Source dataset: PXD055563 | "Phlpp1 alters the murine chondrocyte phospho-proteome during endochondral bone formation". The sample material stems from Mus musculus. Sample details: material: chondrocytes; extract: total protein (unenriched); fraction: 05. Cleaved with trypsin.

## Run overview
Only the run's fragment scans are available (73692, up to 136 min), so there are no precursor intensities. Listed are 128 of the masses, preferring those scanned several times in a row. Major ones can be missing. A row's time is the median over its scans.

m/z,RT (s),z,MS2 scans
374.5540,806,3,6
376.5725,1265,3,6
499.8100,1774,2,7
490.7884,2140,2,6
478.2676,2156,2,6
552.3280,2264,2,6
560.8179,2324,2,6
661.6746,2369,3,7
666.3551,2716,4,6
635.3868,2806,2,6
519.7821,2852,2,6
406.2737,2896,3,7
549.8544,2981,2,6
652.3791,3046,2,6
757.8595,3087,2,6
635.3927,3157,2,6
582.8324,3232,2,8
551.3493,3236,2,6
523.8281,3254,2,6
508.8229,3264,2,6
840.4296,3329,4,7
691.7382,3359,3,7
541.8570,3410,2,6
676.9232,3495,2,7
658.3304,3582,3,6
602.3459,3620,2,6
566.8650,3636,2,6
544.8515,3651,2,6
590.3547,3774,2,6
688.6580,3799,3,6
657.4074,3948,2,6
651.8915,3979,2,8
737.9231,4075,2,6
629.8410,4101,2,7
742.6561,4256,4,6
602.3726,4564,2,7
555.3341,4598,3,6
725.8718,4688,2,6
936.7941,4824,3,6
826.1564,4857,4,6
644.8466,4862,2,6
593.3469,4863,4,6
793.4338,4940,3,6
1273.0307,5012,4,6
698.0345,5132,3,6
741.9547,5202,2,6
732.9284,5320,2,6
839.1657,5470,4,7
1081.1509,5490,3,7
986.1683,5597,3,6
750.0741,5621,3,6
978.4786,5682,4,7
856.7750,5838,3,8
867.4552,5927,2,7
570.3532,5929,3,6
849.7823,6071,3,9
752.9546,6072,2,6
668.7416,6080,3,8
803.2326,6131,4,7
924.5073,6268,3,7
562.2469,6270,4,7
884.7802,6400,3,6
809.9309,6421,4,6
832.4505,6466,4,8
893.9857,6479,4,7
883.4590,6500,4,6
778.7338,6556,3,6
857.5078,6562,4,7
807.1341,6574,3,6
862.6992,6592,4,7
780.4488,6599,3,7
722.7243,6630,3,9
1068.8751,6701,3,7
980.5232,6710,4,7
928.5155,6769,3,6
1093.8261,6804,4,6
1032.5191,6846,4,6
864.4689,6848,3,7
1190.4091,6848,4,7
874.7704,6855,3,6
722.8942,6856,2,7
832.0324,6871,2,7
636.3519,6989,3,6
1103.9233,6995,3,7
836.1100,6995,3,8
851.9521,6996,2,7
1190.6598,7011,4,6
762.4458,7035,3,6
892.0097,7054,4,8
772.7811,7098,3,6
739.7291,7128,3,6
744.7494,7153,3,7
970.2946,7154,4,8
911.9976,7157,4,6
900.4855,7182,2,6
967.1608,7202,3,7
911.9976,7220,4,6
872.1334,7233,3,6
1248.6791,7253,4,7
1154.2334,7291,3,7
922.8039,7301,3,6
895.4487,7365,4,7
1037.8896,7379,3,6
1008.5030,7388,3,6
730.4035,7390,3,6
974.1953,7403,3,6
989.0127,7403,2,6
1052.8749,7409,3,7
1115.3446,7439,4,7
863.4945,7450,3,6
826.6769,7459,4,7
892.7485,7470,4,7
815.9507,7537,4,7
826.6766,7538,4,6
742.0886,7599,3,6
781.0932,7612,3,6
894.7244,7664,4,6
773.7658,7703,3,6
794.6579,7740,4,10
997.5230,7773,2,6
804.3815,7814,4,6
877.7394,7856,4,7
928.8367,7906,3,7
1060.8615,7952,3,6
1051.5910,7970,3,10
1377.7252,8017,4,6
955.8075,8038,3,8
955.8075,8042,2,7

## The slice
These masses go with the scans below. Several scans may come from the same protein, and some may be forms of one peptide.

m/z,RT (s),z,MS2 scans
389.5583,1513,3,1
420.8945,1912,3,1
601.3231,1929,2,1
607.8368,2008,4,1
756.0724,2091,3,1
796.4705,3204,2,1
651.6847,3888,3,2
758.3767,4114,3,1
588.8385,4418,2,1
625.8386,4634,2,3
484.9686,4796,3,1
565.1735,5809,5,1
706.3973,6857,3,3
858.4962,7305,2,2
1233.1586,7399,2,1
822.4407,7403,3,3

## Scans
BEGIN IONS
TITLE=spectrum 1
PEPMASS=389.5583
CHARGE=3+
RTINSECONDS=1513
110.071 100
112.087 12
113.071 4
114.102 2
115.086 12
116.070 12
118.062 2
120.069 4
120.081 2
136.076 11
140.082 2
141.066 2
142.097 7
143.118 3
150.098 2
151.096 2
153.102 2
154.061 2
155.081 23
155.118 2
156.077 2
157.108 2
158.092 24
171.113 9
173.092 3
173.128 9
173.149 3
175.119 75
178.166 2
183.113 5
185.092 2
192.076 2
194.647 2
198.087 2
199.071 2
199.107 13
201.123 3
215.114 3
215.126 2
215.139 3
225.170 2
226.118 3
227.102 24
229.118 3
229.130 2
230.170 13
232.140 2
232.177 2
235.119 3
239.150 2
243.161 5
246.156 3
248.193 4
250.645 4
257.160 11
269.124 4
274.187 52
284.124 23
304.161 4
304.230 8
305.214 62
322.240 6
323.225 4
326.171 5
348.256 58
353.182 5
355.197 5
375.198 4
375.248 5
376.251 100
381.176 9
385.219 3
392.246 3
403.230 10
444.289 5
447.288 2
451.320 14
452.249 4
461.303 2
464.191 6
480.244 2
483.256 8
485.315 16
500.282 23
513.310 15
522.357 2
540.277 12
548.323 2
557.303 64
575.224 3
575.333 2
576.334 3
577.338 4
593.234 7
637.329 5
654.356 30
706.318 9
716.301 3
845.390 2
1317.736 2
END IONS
What each peak is:
175.119,y1 +R
274.187,y2 +V
403.230,y3 +E
500.282,y4 +P
250.645,y4++
557.303,y5 +G
654.356,y6 +P
376.251,b1 +[TMTpro]-A
513.310,b2 +H
257.160,b2++
157.108,y1-H2O
158.092,y1-NH3
385.219,y3-H2O
483.256,y4-NH3
540.277,y5-NH3
637.329,y6-NH3
348.256,a1
485.315,a2
155.081,internal PG
199.107,internal PE-CO
201.123,internal EV-CO
227.102,internal PE
229.118,internal EV
235.119,internal HP
284.124,internal GPE
326.171,internal PEV
381.176,internal PGPE
480.244,internal PGPEV
110.071,imm. H
112.087,imm. R-NH3
305.214,cleaved tag
Proposed peptide: [TMTpro]-AHPGPEVR (99%)
From: RNA polymerase II subunit A C-terminal domain phosphatase (Ctdp1, Q7TSG2)

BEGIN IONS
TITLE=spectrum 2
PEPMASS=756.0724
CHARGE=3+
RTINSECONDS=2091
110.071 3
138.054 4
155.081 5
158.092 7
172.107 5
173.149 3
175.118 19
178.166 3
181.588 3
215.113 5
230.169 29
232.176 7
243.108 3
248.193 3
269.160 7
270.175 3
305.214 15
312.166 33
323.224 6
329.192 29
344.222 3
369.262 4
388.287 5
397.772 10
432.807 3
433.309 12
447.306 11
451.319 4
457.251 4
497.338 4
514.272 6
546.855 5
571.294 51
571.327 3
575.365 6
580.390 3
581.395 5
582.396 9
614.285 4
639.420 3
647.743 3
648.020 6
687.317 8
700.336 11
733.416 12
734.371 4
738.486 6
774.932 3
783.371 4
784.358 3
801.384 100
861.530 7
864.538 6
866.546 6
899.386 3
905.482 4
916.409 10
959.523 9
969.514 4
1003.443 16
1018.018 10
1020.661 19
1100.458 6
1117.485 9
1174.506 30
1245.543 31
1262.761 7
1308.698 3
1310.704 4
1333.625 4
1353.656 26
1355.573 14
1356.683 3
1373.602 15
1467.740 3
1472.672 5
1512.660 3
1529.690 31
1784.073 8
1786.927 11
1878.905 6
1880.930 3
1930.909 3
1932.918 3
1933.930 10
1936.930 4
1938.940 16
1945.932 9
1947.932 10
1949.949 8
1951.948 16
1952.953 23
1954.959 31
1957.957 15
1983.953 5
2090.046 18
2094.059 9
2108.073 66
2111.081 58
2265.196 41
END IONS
What each peak is:
175.118,y1 +R
329.192,y3 +PG
457.251,y4 +Q
514.272,y5 +G
571.294,y6 +G
700.336,y7 +E
801.384,y8 +T
916.409,y9 +D
1003.443,y10 +S
1117.485,y11 +N
1174.506,y12 +G
1245.543,y13 +A
1373.602,y14 +Q
1472.672,y15 +V
1529.690,y16 +G
369.262,b1++ +[TMTpro]-K[TMTpro]
397.772,b2++ +G
447.306,b3++ +V
546.855,b5++ +QA
575.365,b6++ +G
733.416,b9++ +NSD
905.482,b13++
969.514,b14++ +Q
158.092,y1-NH3
215.113,y2-NH3
312.166,y3-NH3
783.371,y8-H2O
784.358,y8-NH3
899.386,y9-NH3
1100.458,y11-NH3
1512.660,y16-NH3
774.932,b10-H2O++
155.081,internal PG
243.108,internal AGN
305.214,cleaved tag
Proposed peptide: [TMTpro]-K[TMTpro]GVQAGNSDTEGGQPGR (99%)
From: Apoptotic chromatin condensation inducer in the nucleus (Acin1, Q9JIX8)

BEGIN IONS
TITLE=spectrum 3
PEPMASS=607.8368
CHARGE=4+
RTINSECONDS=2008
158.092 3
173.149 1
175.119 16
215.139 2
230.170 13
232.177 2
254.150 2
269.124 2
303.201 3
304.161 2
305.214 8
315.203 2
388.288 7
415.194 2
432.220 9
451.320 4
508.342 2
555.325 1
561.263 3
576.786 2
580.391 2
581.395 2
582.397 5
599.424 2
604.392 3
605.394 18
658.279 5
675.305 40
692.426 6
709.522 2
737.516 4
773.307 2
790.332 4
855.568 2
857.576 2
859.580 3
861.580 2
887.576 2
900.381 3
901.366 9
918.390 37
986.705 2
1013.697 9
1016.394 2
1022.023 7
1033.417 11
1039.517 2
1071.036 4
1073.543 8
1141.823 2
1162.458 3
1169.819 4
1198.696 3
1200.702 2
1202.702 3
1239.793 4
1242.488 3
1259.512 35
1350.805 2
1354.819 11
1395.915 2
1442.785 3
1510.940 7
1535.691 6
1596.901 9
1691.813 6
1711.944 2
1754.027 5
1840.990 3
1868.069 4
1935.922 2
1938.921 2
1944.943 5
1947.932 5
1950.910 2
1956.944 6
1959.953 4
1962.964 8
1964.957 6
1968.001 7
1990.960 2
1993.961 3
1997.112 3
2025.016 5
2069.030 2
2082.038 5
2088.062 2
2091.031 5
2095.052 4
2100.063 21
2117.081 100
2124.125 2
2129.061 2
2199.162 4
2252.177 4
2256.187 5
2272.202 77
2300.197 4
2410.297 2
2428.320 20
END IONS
What each peak is:
175.119,y1 +R
304.161,y2 +E
432.220,y3 +Q
561.263,y4 +E
675.305,y5 +N
790.332,y6 +D
918.390,y7 +Q
1033.417,y8 +D
1162.458,y9 +E
1259.512,y10 +P
1691.813,y11 +K[TMTpro]
737.516,b1 +[TMTpro]-K[TMTpro]
1169.819,b2 +K[TMTpro]
1395.915,b4 +PE
1510.940,b5 +D
1754.027,b7 +QD
1868.069,b8 +N
1997.112,b9 +E
158.092,y1-NH3
415.194,y3-NH3
658.279,y5-NH3
773.307,y6-NH3
900.381,y7-H2O
901.366,y7-NH3
1016.394,y8-NH3
1242.488,y10-NH3
709.522,a1
1141.823,a2
2428.320,precursor
305.214,cleaved tag
Proposed peptide: [TMTpro]-K[TMTpro]K[TMTpro]PEDQDNEQER (99%)
From: RNA polymerase II subunit A C-terminal domain phosphatase (Ctdp1, Q7TSG2)

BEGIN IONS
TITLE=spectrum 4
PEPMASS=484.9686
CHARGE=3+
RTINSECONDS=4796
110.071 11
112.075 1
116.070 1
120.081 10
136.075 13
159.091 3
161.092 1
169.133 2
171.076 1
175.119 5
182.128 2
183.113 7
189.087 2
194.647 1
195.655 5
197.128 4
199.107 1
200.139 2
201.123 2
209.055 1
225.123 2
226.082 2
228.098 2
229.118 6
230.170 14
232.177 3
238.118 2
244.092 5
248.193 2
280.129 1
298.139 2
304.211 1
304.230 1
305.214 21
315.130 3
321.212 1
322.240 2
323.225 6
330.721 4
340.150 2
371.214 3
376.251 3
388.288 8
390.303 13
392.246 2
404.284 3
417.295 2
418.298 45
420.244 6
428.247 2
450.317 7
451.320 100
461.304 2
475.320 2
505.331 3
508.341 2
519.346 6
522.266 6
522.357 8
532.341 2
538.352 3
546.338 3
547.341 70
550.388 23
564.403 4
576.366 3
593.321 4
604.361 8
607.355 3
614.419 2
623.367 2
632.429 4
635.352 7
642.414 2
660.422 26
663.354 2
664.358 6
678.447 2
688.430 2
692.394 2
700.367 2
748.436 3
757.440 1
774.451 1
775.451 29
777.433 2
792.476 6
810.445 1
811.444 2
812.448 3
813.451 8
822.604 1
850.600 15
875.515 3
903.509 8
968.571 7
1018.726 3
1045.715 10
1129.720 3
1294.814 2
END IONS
What each peak is:
451.320,y1 +K[TMTpro]
550.388,y2 +V
678.447,y3 +Q
418.298,b1 +[TMTpro]-I
547.341,b2 +E
660.422,b3 +L
775.451,b4 +D
903.509,b5 +Q
642.414,b3-H2O
757.440,b4-H2O
390.303,a1
519.346,a2
632.429,a3
875.515,a5
201.123,internal LD-CO
229.118,internal LD
244.092,internal DQ
305.214,cleaved tag
Proposed peptide: [TMTpro]-IELDQVK[TMTpro] (99%)
From: Coiled-coil domain-containing protein 90B, mitochondrial (Ccdc90b, Q8C3X2)

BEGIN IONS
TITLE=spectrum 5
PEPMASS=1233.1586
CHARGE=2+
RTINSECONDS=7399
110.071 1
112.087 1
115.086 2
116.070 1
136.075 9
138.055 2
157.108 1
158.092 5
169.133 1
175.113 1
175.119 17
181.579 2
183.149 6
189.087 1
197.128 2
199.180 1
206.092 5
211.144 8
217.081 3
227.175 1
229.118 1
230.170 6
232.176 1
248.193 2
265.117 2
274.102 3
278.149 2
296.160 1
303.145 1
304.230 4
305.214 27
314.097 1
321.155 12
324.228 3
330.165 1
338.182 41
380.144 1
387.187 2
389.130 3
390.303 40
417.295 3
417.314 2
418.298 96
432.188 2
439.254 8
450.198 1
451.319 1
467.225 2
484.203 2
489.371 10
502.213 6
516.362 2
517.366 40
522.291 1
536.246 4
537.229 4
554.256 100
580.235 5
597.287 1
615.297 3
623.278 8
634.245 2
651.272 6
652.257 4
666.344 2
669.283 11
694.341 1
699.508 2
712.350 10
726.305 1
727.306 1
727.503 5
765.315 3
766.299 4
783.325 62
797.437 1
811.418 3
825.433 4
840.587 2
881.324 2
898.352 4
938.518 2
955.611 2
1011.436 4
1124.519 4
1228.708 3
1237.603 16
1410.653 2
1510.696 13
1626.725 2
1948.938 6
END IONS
What each peak is:
175.119,y1 +R
338.182,y2 +Y
467.225,y3 +E
554.256,y4 +S
669.283,y5 +N[Deamidated]
726.305,y6 +G
783.325,y7 +G
898.352,y8 +D
1011.436,y9 +I
1124.519,y10 +I
1237.603,y11 +I
1510.696,y14 +TGD
1948.938,y18
418.298,b1 +[TMTpro]-L
517.366,b2 +V
727.503,b4 +PL
840.587,b5 +L
955.611,b6 +D
1228.708,b9 +TGD
157.108,y1-H2O
158.092,y1-NH3
321.155,y2-NH3
450.198,y3-NH3
536.246,y4-H2O
537.229,y4-NH3
651.272,y5-H2O
652.257,y5-NH3
765.315,y7-H2O
766.299,y7-NH3
881.324,y8-NH3
390.303,a1
489.371,a2
699.508,a4
169.133,internal VP-CO
183.149,internal PL-CO
189.087,internal DT-CO
197.128,internal VP
199.180,internal LL-CO
211.144,internal PL
217.081,internal DT
227.175,internal LL
229.118,internal LD
274.102,internal DTG
324.228,internal PLL
330.165,internal LDT
380.144,internal SEY
387.187,internal LDTG
389.130,internal DTGD
439.254,internal PLLD
112.087,imm. R-NH3
136.075,imm. Y
305.214,cleaved tag
Proposed peptide: [TMTpro]-LVPLLDTGDIIIDGGN[Deamidated]SEYR (99%)
From: 6-phosphogluconate dehydrogenase, decarboxylating (Pgd, Q9DCD0)

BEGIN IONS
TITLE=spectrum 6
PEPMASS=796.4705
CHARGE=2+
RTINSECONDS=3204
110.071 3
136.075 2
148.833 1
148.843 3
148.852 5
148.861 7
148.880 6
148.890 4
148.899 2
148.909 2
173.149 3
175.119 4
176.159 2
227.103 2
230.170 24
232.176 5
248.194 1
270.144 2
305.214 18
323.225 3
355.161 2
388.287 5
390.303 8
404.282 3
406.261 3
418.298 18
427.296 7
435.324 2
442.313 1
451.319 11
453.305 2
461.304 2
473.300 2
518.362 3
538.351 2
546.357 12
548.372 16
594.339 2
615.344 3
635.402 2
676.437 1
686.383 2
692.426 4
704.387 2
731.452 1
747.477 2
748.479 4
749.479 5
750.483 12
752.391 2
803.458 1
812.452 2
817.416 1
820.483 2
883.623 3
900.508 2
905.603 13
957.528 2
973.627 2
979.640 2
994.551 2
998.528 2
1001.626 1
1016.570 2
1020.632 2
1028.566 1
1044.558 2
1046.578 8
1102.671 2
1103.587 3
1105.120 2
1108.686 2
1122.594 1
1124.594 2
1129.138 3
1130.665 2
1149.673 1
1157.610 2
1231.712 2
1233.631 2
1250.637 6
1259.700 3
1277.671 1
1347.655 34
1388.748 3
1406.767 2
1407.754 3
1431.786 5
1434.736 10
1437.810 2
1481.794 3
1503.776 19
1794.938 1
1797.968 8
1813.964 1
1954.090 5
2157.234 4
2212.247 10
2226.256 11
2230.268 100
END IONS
What each peak is:
451.319,y1 +K[TMTpro]
548.372,y2 +P
635.402,y3 +S
692.426,y4 +G
820.483,y5 +Q
1046.578,y7 +PE
418.298,b1 +[TMTpro]-L
546.357,b2 +Q
900.508,b5 +PEQ
957.528,b6 +G
1044.558,b7 +S
803.458,y5-NH3
1028.566,y7-H2O
1157.610,y8-NH3
1124.594,b8-NH3
390.303,a1
518.362,a2
1016.570,a7
305.214,cleaved tag
Proposed peptide: [TMTpro]-LQPEQGSPK[TMTpro] (99%)
From: Apoptotic chromatin condensation inducer in the nucleus (Acin1, Q9JIX8)

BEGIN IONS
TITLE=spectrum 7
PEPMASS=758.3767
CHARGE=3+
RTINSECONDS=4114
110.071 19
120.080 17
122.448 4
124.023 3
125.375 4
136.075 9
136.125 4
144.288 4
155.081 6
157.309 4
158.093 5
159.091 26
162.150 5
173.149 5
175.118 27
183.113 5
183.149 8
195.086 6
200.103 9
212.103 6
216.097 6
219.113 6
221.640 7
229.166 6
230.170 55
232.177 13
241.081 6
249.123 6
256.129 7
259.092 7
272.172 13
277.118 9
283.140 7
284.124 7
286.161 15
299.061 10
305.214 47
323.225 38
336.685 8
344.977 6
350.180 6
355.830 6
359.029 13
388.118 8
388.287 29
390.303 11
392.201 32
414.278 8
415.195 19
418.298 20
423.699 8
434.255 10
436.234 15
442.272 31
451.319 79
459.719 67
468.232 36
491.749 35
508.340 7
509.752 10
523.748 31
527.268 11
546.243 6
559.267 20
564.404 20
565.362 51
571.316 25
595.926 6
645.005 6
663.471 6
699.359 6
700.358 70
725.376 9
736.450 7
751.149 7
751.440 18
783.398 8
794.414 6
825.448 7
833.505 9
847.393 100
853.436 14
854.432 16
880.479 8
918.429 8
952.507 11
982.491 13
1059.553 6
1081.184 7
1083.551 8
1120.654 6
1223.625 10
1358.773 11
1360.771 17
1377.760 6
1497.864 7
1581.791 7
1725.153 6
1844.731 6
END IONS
What each peak is:
451.319,y1 +K[TMTpro]
565.362,y2 +N
751.440,y3 +W
880.479,y4 +E
442.272,b1 +[TMTpro]-H
221.640,b1++
571.316,b2 +E
286.161,b2++
700.358,b3 +E
847.393,b4 +M[Oxidation]
918.429,b5 +A
459.719,b5++
523.748,b6++ +Q
559.267,b7++ +A
783.398,b4-CH4SO
415.195,b4-H2O++
854.432,b5-CH4SO
982.491,b6-CH4SO
414.278,a1
200.103,internal AQ
219.113,internal AF
241.081,internal EE-H2O
249.123,internal FE-CO
259.092,internal EE
277.118,internal FE
110.071,imm. H
120.080,imm. F
159.091,imm. W
305.214,cleaved tag
Proposed peptide: [TMTpro]-HEEM[Oxidation]AQAFEEWNK[TMTpro] (99%)
From: 6-phosphogluconate dehydrogenase, decarboxylating (Pgd, Q9DCD0)
Another precursor seems to contribute: [TMTpro]-GAYEQVIK[TMTpro], charge 2, m/z 758.46; its peaks: y2 564.404, y3 663.471, b4 725.376, b5 853.436, b6 952.507

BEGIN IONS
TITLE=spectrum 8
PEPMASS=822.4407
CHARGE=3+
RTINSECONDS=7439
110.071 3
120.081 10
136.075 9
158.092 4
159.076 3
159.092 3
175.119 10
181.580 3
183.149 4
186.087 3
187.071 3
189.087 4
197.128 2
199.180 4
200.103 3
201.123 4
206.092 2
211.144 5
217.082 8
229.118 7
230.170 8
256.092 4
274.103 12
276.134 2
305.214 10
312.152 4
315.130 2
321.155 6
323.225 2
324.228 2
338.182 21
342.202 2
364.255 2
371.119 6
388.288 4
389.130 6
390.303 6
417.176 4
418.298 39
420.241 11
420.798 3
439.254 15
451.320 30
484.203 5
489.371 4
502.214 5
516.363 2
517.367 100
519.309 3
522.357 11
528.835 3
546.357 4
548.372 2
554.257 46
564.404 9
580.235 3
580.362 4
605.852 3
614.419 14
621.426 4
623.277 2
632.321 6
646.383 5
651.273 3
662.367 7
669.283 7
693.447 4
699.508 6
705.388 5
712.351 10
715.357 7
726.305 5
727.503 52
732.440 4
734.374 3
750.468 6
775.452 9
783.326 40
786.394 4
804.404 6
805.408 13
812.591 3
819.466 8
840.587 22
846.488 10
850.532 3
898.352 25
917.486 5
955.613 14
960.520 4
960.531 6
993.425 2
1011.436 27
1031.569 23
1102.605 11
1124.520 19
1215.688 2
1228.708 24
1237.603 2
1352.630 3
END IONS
The same neutral mass as scan 5, at another charge. The peaks in common include that scan's y4, y5, y6, y7, y8, y9, y10 and y11.
What each peak is:
175.119,y1 +R
338.182,y2 +Y
554.257,y4 +SE
669.283,y5 +N[Deamidated]
726.305,y6 +G
783.326,y7 +G
898.352,y8 +D
1011.436,y9 +I
1124.520,y10 +I
1237.603,y11 +I
1352.630,y12 +D
418.298,b1 +[TMTpro]-L
517.367,b2 +V
614.419,b3 +P
727.503,b4 +L
840.587,b5 +L
955.613,b6 +D
1228.708,b9 +TGD
158.092,y1-NH3
321.155,y2-NH3
651.273,y5-H2O
993.425,y9-H2O
390.303,a1
489.371,a2
699.508,a4
812.591,a5
159.076,internal TG
183.149,internal PL-CO
189.087,internal DT-CO
197.128,internal VP
201.123,internal LD-CO
211.144,internal PL
217.082,internal DT
229.118,internal LD
256.092,internal DTG-H2O
274.103,internal DTG
324.228,internal PLL
342.202,internal LLD
389.130,internal DTGD
439.254,internal PLLD
136.075,imm. Y
305.214,cleaved tag
Proposed peptide: [TMTpro]-LVPLLDTGDIIIDGGN[Deamidated]SEYR (99%)
From: 6-phosphogluconate dehydrogenase, decarboxylating (Pgd, Q9DCD0)

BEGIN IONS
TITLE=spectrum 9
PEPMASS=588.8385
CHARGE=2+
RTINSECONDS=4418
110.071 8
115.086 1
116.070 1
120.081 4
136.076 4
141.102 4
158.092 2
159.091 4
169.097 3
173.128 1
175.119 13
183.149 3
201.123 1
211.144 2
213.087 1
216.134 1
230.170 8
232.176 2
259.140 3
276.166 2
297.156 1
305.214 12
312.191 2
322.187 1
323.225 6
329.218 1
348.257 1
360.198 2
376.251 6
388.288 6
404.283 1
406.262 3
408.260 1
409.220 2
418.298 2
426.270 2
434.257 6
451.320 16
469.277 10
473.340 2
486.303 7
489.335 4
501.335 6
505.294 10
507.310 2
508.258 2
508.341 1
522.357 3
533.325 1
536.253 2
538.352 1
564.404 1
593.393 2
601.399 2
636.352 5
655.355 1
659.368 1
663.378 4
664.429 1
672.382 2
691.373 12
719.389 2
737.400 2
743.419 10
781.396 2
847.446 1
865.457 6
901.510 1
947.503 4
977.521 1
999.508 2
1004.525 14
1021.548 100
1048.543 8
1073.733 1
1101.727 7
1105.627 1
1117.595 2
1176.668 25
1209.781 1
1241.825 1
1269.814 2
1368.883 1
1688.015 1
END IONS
What each peak is:
175.119,y1 +R
276.166,y2 +T
486.303,y4 +PL
672.382,y5 +W
743.419,y6 +A
434.257,b1 +[TMTpro]-E
505.294,b2 +A
691.373,b3 +W
901.510,b5 +PL
158.092,y1-NH3
259.140,y2-NH3
469.277,y4-NH3
655.355,y5-NH3
406.262,a1
663.378,a3
1176.668,precursor
312.191,internal PLT
159.091,imm. W
305.214,cleaved tag
Proposed peptide: [TMTpro]-EAWPLTR (99%)
From: RNA polymerase II subunit A C-terminal domain phosphatase (Ctdp1, Q7TSG2)

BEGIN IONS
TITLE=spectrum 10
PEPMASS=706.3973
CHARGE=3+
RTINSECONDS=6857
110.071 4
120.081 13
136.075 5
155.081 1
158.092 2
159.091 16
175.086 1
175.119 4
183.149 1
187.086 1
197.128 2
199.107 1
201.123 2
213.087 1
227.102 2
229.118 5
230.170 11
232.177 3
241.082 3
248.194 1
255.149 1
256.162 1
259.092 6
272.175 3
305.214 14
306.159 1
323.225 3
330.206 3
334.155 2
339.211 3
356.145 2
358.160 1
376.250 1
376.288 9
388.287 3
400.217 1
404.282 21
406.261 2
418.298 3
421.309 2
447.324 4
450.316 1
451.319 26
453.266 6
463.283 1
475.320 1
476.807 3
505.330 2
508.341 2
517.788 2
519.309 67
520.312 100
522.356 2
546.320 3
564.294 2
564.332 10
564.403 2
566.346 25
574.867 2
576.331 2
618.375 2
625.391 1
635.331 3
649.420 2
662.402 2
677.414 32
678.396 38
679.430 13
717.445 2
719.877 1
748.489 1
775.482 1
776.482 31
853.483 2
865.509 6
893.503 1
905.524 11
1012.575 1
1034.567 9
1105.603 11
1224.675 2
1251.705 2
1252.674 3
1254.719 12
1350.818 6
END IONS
What each peak is:
451.319,y1 +K[TMTpro]
566.346,y2 +D
679.430,y3 +I
865.509,y4 +W
1012.575,y5 +F
406.261,b1 +[TMTpro]-T
463.283,b2 +G
564.332,b3 +T
677.414,b4 +L
776.482,b5 +V
905.524,b6 +E
1034.567,b7 +E
1105.603,b8 +A
1252.674,b9 +F
662.402,y3-NH3
546.320,b3-H2O
649.420,a4
748.489,a5
1224.675,a9
358.160,internal VEE
120.081,imm. F
159.091,imm. W
305.214,cleaved tag
Proposed peptide: [TMTpro]-TGTLVEEAFWIDK[TMTpro] (99%)
From: Apoptotic chromatin condensation inducer in the nucleus (Acin1, Q9JIX8)

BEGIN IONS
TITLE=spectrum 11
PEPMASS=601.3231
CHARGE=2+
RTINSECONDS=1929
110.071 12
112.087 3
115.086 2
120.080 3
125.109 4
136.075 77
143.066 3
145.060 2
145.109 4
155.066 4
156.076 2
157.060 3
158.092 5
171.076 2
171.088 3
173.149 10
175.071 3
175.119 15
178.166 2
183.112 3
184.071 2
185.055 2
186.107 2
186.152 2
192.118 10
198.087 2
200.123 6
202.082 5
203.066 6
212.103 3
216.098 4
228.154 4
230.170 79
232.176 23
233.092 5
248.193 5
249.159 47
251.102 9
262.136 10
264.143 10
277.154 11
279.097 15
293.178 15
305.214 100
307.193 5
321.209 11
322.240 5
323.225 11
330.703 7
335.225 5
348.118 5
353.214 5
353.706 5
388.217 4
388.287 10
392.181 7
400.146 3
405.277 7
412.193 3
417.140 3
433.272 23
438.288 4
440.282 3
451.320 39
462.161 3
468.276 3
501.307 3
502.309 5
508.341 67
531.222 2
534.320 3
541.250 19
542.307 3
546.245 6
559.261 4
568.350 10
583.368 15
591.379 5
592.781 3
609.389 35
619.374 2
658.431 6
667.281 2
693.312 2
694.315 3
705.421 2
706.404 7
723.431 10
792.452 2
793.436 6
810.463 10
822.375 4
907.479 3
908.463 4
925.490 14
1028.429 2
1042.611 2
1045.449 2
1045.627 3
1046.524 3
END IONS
What each peak is:
451.320,y1 +K[TMTpro]
508.341,y2 +G
609.389,y3 +T
723.431,y4 +N
810.463,y5 +S
925.490,y6 +D
277.154,b2 +IY
392.181,b3 +D
591.379,y3-H2O
705.421,y4-H2O
706.404,y4-NH3
353.214,y4-H2O++
353.706,y4-NH3++
792.452,y5-H2O
793.436,y5-NH3
907.479,y6-H2O
908.463,y6-NH3
249.159,a2
136.075,imm. Y
305.214,cleaved tag
Proposed peptide: IYDSNTGK[TMTpro] (99%)
From: RNA polymerase II subunit A C-terminal domain phosphatase (Ctdp1, Q7TSG2)

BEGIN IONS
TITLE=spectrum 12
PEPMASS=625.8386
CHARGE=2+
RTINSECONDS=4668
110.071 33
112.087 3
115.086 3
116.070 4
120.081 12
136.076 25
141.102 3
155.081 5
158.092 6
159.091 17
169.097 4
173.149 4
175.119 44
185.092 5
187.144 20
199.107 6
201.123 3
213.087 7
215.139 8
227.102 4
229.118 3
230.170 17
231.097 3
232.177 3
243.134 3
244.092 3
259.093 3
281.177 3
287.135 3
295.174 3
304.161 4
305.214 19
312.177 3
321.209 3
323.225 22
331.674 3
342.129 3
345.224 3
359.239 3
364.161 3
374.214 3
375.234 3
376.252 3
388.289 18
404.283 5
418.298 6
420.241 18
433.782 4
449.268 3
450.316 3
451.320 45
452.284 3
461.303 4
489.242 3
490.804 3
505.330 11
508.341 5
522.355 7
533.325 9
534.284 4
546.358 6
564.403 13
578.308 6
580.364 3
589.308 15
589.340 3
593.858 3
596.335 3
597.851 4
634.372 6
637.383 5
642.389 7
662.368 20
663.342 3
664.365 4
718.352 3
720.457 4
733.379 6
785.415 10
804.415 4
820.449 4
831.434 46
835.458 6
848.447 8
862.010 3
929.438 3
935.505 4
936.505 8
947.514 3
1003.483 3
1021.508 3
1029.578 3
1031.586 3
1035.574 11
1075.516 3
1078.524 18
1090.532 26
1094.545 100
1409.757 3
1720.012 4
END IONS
What each peak is:
175.119,y1 +R
304.161,y2 +E
589.308,y4 +WV
718.352,y5 +E
831.434,y6 +L
420.241,b1 +[TMTpro]-D
533.325,b2 +L
662.368,b3 +E
848.447,b4 +W
947.514,b5 +V
158.092,y1-NH3
287.135,y2-NH3
505.330,a2
634.372,a3
820.449,a4
112.087,imm. R-NH3
159.091,imm. W
305.214,cleaved tag
Proposed peptide: [TMTpro]-DLEWVER (99%)
From: Probable rRNA-processing protein EBP2 (Ebna1bp2, Q9D903)

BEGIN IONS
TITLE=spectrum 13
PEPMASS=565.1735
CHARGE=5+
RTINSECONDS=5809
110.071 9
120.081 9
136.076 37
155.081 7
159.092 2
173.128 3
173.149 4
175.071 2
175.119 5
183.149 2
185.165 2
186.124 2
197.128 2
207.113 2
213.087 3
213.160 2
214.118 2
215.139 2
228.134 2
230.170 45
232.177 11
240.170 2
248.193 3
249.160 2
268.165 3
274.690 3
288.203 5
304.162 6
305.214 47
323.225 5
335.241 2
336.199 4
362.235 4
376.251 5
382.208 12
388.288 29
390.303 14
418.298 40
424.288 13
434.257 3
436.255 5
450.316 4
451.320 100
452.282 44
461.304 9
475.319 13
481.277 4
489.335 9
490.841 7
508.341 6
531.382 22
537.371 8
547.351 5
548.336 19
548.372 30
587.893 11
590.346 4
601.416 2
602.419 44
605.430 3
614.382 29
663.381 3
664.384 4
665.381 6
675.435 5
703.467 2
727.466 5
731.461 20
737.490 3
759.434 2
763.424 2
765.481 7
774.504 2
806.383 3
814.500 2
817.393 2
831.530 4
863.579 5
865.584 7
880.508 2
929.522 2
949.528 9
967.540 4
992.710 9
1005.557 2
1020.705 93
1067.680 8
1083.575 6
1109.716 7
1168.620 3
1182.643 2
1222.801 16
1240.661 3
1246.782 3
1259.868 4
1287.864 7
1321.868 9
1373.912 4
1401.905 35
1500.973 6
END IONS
What each peak is:
451.320,y1 +K[TMTpro]
548.372,y2 +P
274.690,y2++
490.841,y3++ +K[TMTpro]
1109.716,y4 +E
1222.801,y5 +L
1321.868,y6 +V
362.235,b1 +[TMTpro]-G
475.319,b2 +L
1020.705,b4 +LK[TMTpro]
587.893,b6++ +PG
1287.864,b7 +L
1401.905,b8 +N
1500.973,b9 +V
992.710,a4
1259.868,a7
1373.912,a8
268.165,internal PGL
382.208,internal PGLN
481.277,internal PGLNV
675.435,internal LEK[TMTpro]
774.504,internal VLEK[TMTpro]
305.214,cleaved tag
Proposed peptide: [TMTpro]-GLLK[TMTpro]PGLNVVLEK[TMTpro]PK[TMTpro] (99%)
From: Probable rRNA-processing protein EBP2 (Ebna1bp2, Q9D903)

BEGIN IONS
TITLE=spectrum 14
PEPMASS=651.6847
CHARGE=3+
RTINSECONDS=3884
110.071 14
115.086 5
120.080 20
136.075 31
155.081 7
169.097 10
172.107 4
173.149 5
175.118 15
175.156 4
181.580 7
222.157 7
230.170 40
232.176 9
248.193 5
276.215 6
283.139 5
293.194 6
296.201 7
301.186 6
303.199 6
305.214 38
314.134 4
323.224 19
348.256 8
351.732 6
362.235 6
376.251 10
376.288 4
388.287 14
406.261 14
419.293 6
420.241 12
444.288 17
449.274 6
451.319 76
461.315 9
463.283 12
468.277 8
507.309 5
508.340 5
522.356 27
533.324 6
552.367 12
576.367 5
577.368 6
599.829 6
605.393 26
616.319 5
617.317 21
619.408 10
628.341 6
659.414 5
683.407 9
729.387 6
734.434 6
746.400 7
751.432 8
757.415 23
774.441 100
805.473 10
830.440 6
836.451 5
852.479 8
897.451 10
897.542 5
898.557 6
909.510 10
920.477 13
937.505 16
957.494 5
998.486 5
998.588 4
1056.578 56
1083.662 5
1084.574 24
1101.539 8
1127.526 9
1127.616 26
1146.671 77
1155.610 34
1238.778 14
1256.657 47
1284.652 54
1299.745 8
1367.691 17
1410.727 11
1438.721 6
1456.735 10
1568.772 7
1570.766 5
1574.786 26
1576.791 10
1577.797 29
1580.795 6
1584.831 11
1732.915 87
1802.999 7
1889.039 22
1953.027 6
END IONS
What each peak is:
451.319,y1 +K[TMTpro]
522.356,y2 +A
461.315,b1 +[TMTpro]-R
659.414,b3 +PT
774.441,b4 +D
937.505,b5 +Y
1084.574,b6 +F
1155.610,b7 +A
1284.652,b8 +E
605.393,y3-CH4SO
734.434,y4-CH4SO
805.473,y5-CH4SO
757.415,b4-NH3
920.477,b5-NH3
1367.691,b9-CH4SO
1438.721,b10-CH4SO
909.510,a5
1056.578,a6
1127.616,a7
1256.657,a8
1953.027,precursor
314.134,internal PTD
120.080,imm. F
136.075,imm. Y
305.214,cleaved tag
Proposed peptide: [TMTpro]-RPTDYFAEM[Oxidation]AK[TMTpro] (99%)
From: Probable rRNA-processing protein EBP2 (Ebna1bp2, Q9D903)

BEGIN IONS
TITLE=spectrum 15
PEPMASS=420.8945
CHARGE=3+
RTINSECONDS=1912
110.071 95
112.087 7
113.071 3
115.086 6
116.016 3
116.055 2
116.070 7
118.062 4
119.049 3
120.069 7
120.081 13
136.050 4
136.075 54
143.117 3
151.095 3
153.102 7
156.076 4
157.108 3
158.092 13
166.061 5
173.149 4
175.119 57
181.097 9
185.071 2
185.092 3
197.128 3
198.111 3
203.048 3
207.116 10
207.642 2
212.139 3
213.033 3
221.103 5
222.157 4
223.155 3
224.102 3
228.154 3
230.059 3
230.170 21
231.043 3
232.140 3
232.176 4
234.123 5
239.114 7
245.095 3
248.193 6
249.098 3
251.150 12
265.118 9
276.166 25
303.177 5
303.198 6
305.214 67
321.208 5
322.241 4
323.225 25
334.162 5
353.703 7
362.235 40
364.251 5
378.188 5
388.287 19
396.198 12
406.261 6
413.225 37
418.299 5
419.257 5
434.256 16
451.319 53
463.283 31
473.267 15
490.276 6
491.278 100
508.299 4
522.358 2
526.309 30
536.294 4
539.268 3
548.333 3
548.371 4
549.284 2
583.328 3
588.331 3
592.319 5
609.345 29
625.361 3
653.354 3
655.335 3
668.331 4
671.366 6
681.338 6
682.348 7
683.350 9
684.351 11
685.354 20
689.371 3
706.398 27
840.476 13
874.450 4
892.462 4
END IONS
What each peak is:
175.119,y1 +R
276.166,y2 +T
413.225,y3 +H
207.116,y3++
526.309,y4 +L
362.235,b1 +[TMTpro]-G
491.278,b2 +E
588.331,b3 +P
157.108,y1-H2O
158.092,y1-NH3
396.198,y3-NH3
198.111,y3-H2O++
508.299,y4-H2O
609.345,y5-CH4SO
655.335,y5-H2O
706.398,y6-CH4SO
473.267,b2-H2O
671.366,b4-CH4SO
463.283,a2
221.103,internal HT-H2O
223.155,internal LH-CO
239.114,internal HT
245.095,internal PM[Oxidation]
251.150,internal LH
110.071,imm. H
112.087,imm. R-NH3
305.214,cleaved tag
Proposed peptide: [TMTpro]-GEPM[Oxidation]LHTR (99%)
From: RNA polymerase II subunit A C-terminal domain phosphatase (Ctdp1, Q7TSG2)

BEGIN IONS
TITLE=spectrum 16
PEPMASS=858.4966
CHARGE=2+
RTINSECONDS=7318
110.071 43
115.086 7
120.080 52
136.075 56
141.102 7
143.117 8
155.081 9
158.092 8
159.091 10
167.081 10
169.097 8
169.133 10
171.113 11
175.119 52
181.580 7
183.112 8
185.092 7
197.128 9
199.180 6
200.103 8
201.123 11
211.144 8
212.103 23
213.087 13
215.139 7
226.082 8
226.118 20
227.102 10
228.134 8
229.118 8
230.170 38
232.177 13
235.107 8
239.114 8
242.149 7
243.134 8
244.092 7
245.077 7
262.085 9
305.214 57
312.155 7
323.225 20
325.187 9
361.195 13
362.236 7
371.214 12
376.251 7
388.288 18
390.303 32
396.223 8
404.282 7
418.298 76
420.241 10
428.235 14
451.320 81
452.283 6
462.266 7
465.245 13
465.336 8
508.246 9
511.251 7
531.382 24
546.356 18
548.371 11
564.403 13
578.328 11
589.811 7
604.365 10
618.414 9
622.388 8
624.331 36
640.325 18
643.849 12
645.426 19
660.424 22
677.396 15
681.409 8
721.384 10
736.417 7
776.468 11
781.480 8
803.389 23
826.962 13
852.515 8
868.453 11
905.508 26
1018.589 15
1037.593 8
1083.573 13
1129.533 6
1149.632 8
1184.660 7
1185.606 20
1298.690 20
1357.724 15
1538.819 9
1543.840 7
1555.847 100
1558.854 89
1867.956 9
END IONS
What each peak is:
175.119,y1 +R
736.417,y6
1185.606,y10
1298.690,y11 +I
418.298,b1 +[TMTpro]-I
531.382,b2 +I
618.414,b3 +S
781.480,b4 +Y
852.515,b5 +A
1037.593,b7 +QG
1184.660,b8 +F
158.092,y1-NH3
390.303,a1
120.080,imm. F
136.075,imm. Y
305.214,cleaved tag
Proposed peptide: [TMTpro]-IISYAQGFMLLR (99%)
From: 6-phosphogluconate dehydrogenase, decarboxylating (Pgd, Q9DCD0)
Another precursor seems to contribute: [TMTpro]-LLEMNLMHAPQVADAILGNQMFTHYDR, charge 4, m/z 858.94; its peaks: b3 660.424, b5 905.508, b6 1018.589, b7 1149.632, b9 1357.724

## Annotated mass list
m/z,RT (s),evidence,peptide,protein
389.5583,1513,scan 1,[TMTpro]-AHPGPEVR,Ctdp1
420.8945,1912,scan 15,[TMTpro]-GEPM[Oxidation]LHTR,Ctdp1
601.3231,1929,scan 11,IYDSNTGK[TMTpro],Ctdp1
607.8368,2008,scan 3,[TMTpro]-K[TMTpro]K[TMTpro]PEDQDNEQER,Ctdp1
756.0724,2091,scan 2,[TMTpro]-K[TMTpro]GVQAGNSDTEGGQPGR,Acin1
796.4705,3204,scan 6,[TMTpro]-LQPEQGSPK[TMTpro],Acin1
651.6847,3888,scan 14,[TMTpro]-RPTDYFAEM[Oxidation]AK[TMTpro],Ebna1bp2
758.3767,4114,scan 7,[TMTpro]-HEEM[Oxidation]AQAFEEWNK[TMTpro],Pgd
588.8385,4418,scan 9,[TMTpro]-EAWPLTR,Ctdp1
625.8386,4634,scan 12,[TMTpro]-DLEWVER,Ebna1bp2
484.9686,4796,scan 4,[TMTpro]-IELDQVK[TMTpro],Ccdc90b
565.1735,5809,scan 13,[TMTpro]-GLLK[TMTpro]PGLNVVLEK[TMTpro]PK[TMTpro],Ebna1bp2
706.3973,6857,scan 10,[TMTpro]-TGTLVEEAFWIDK[TMTpro],Acin1
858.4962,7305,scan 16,[TMTpro]-IISYAQGFMLLR,Pgd
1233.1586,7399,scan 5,[TMTpro]-LVPLLDTGDIIIDGGN[Deamidated]SEYR,Pgd
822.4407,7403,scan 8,[TMTpro]-LVPLLDTGDIIIDGGN[Deamidated]SEYR,Pgd

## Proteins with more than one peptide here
- Scans 1, 3, 9, 11 and 15: 5 peptides of RNA polymerase II subunit A C-terminal domain phosphatase (Ctdp1, Q7TSG2). These scans cover residues 217-224, 403-409, 755-770 and 868-879 of its 960 residues.
- Scans 2, 6 and 10: 3 peptides of Apoptotic chromatin condensation inducer in the nucleus (Acin1, Q9JIX8). These scans cover residues 723-731, 831-847 and 1034-1046 of its 1338 residues.
- Scans 5, 7, 8 and 16: 3 peptides of 6-phosphogluconate dehydrogenase, decarboxylating (Pgd, Q9DCD0). These scans cover residues 88-107, 213-225 and 332-343 of its 483 residues.
- Scans 12, 13 and 14: 3 peptides of Probable rRNA-processing protein EBP2 (Ebna1bp2, Q9D903). These scans cover residues 30-44, 63-69 and 132-142 of its 306 residues.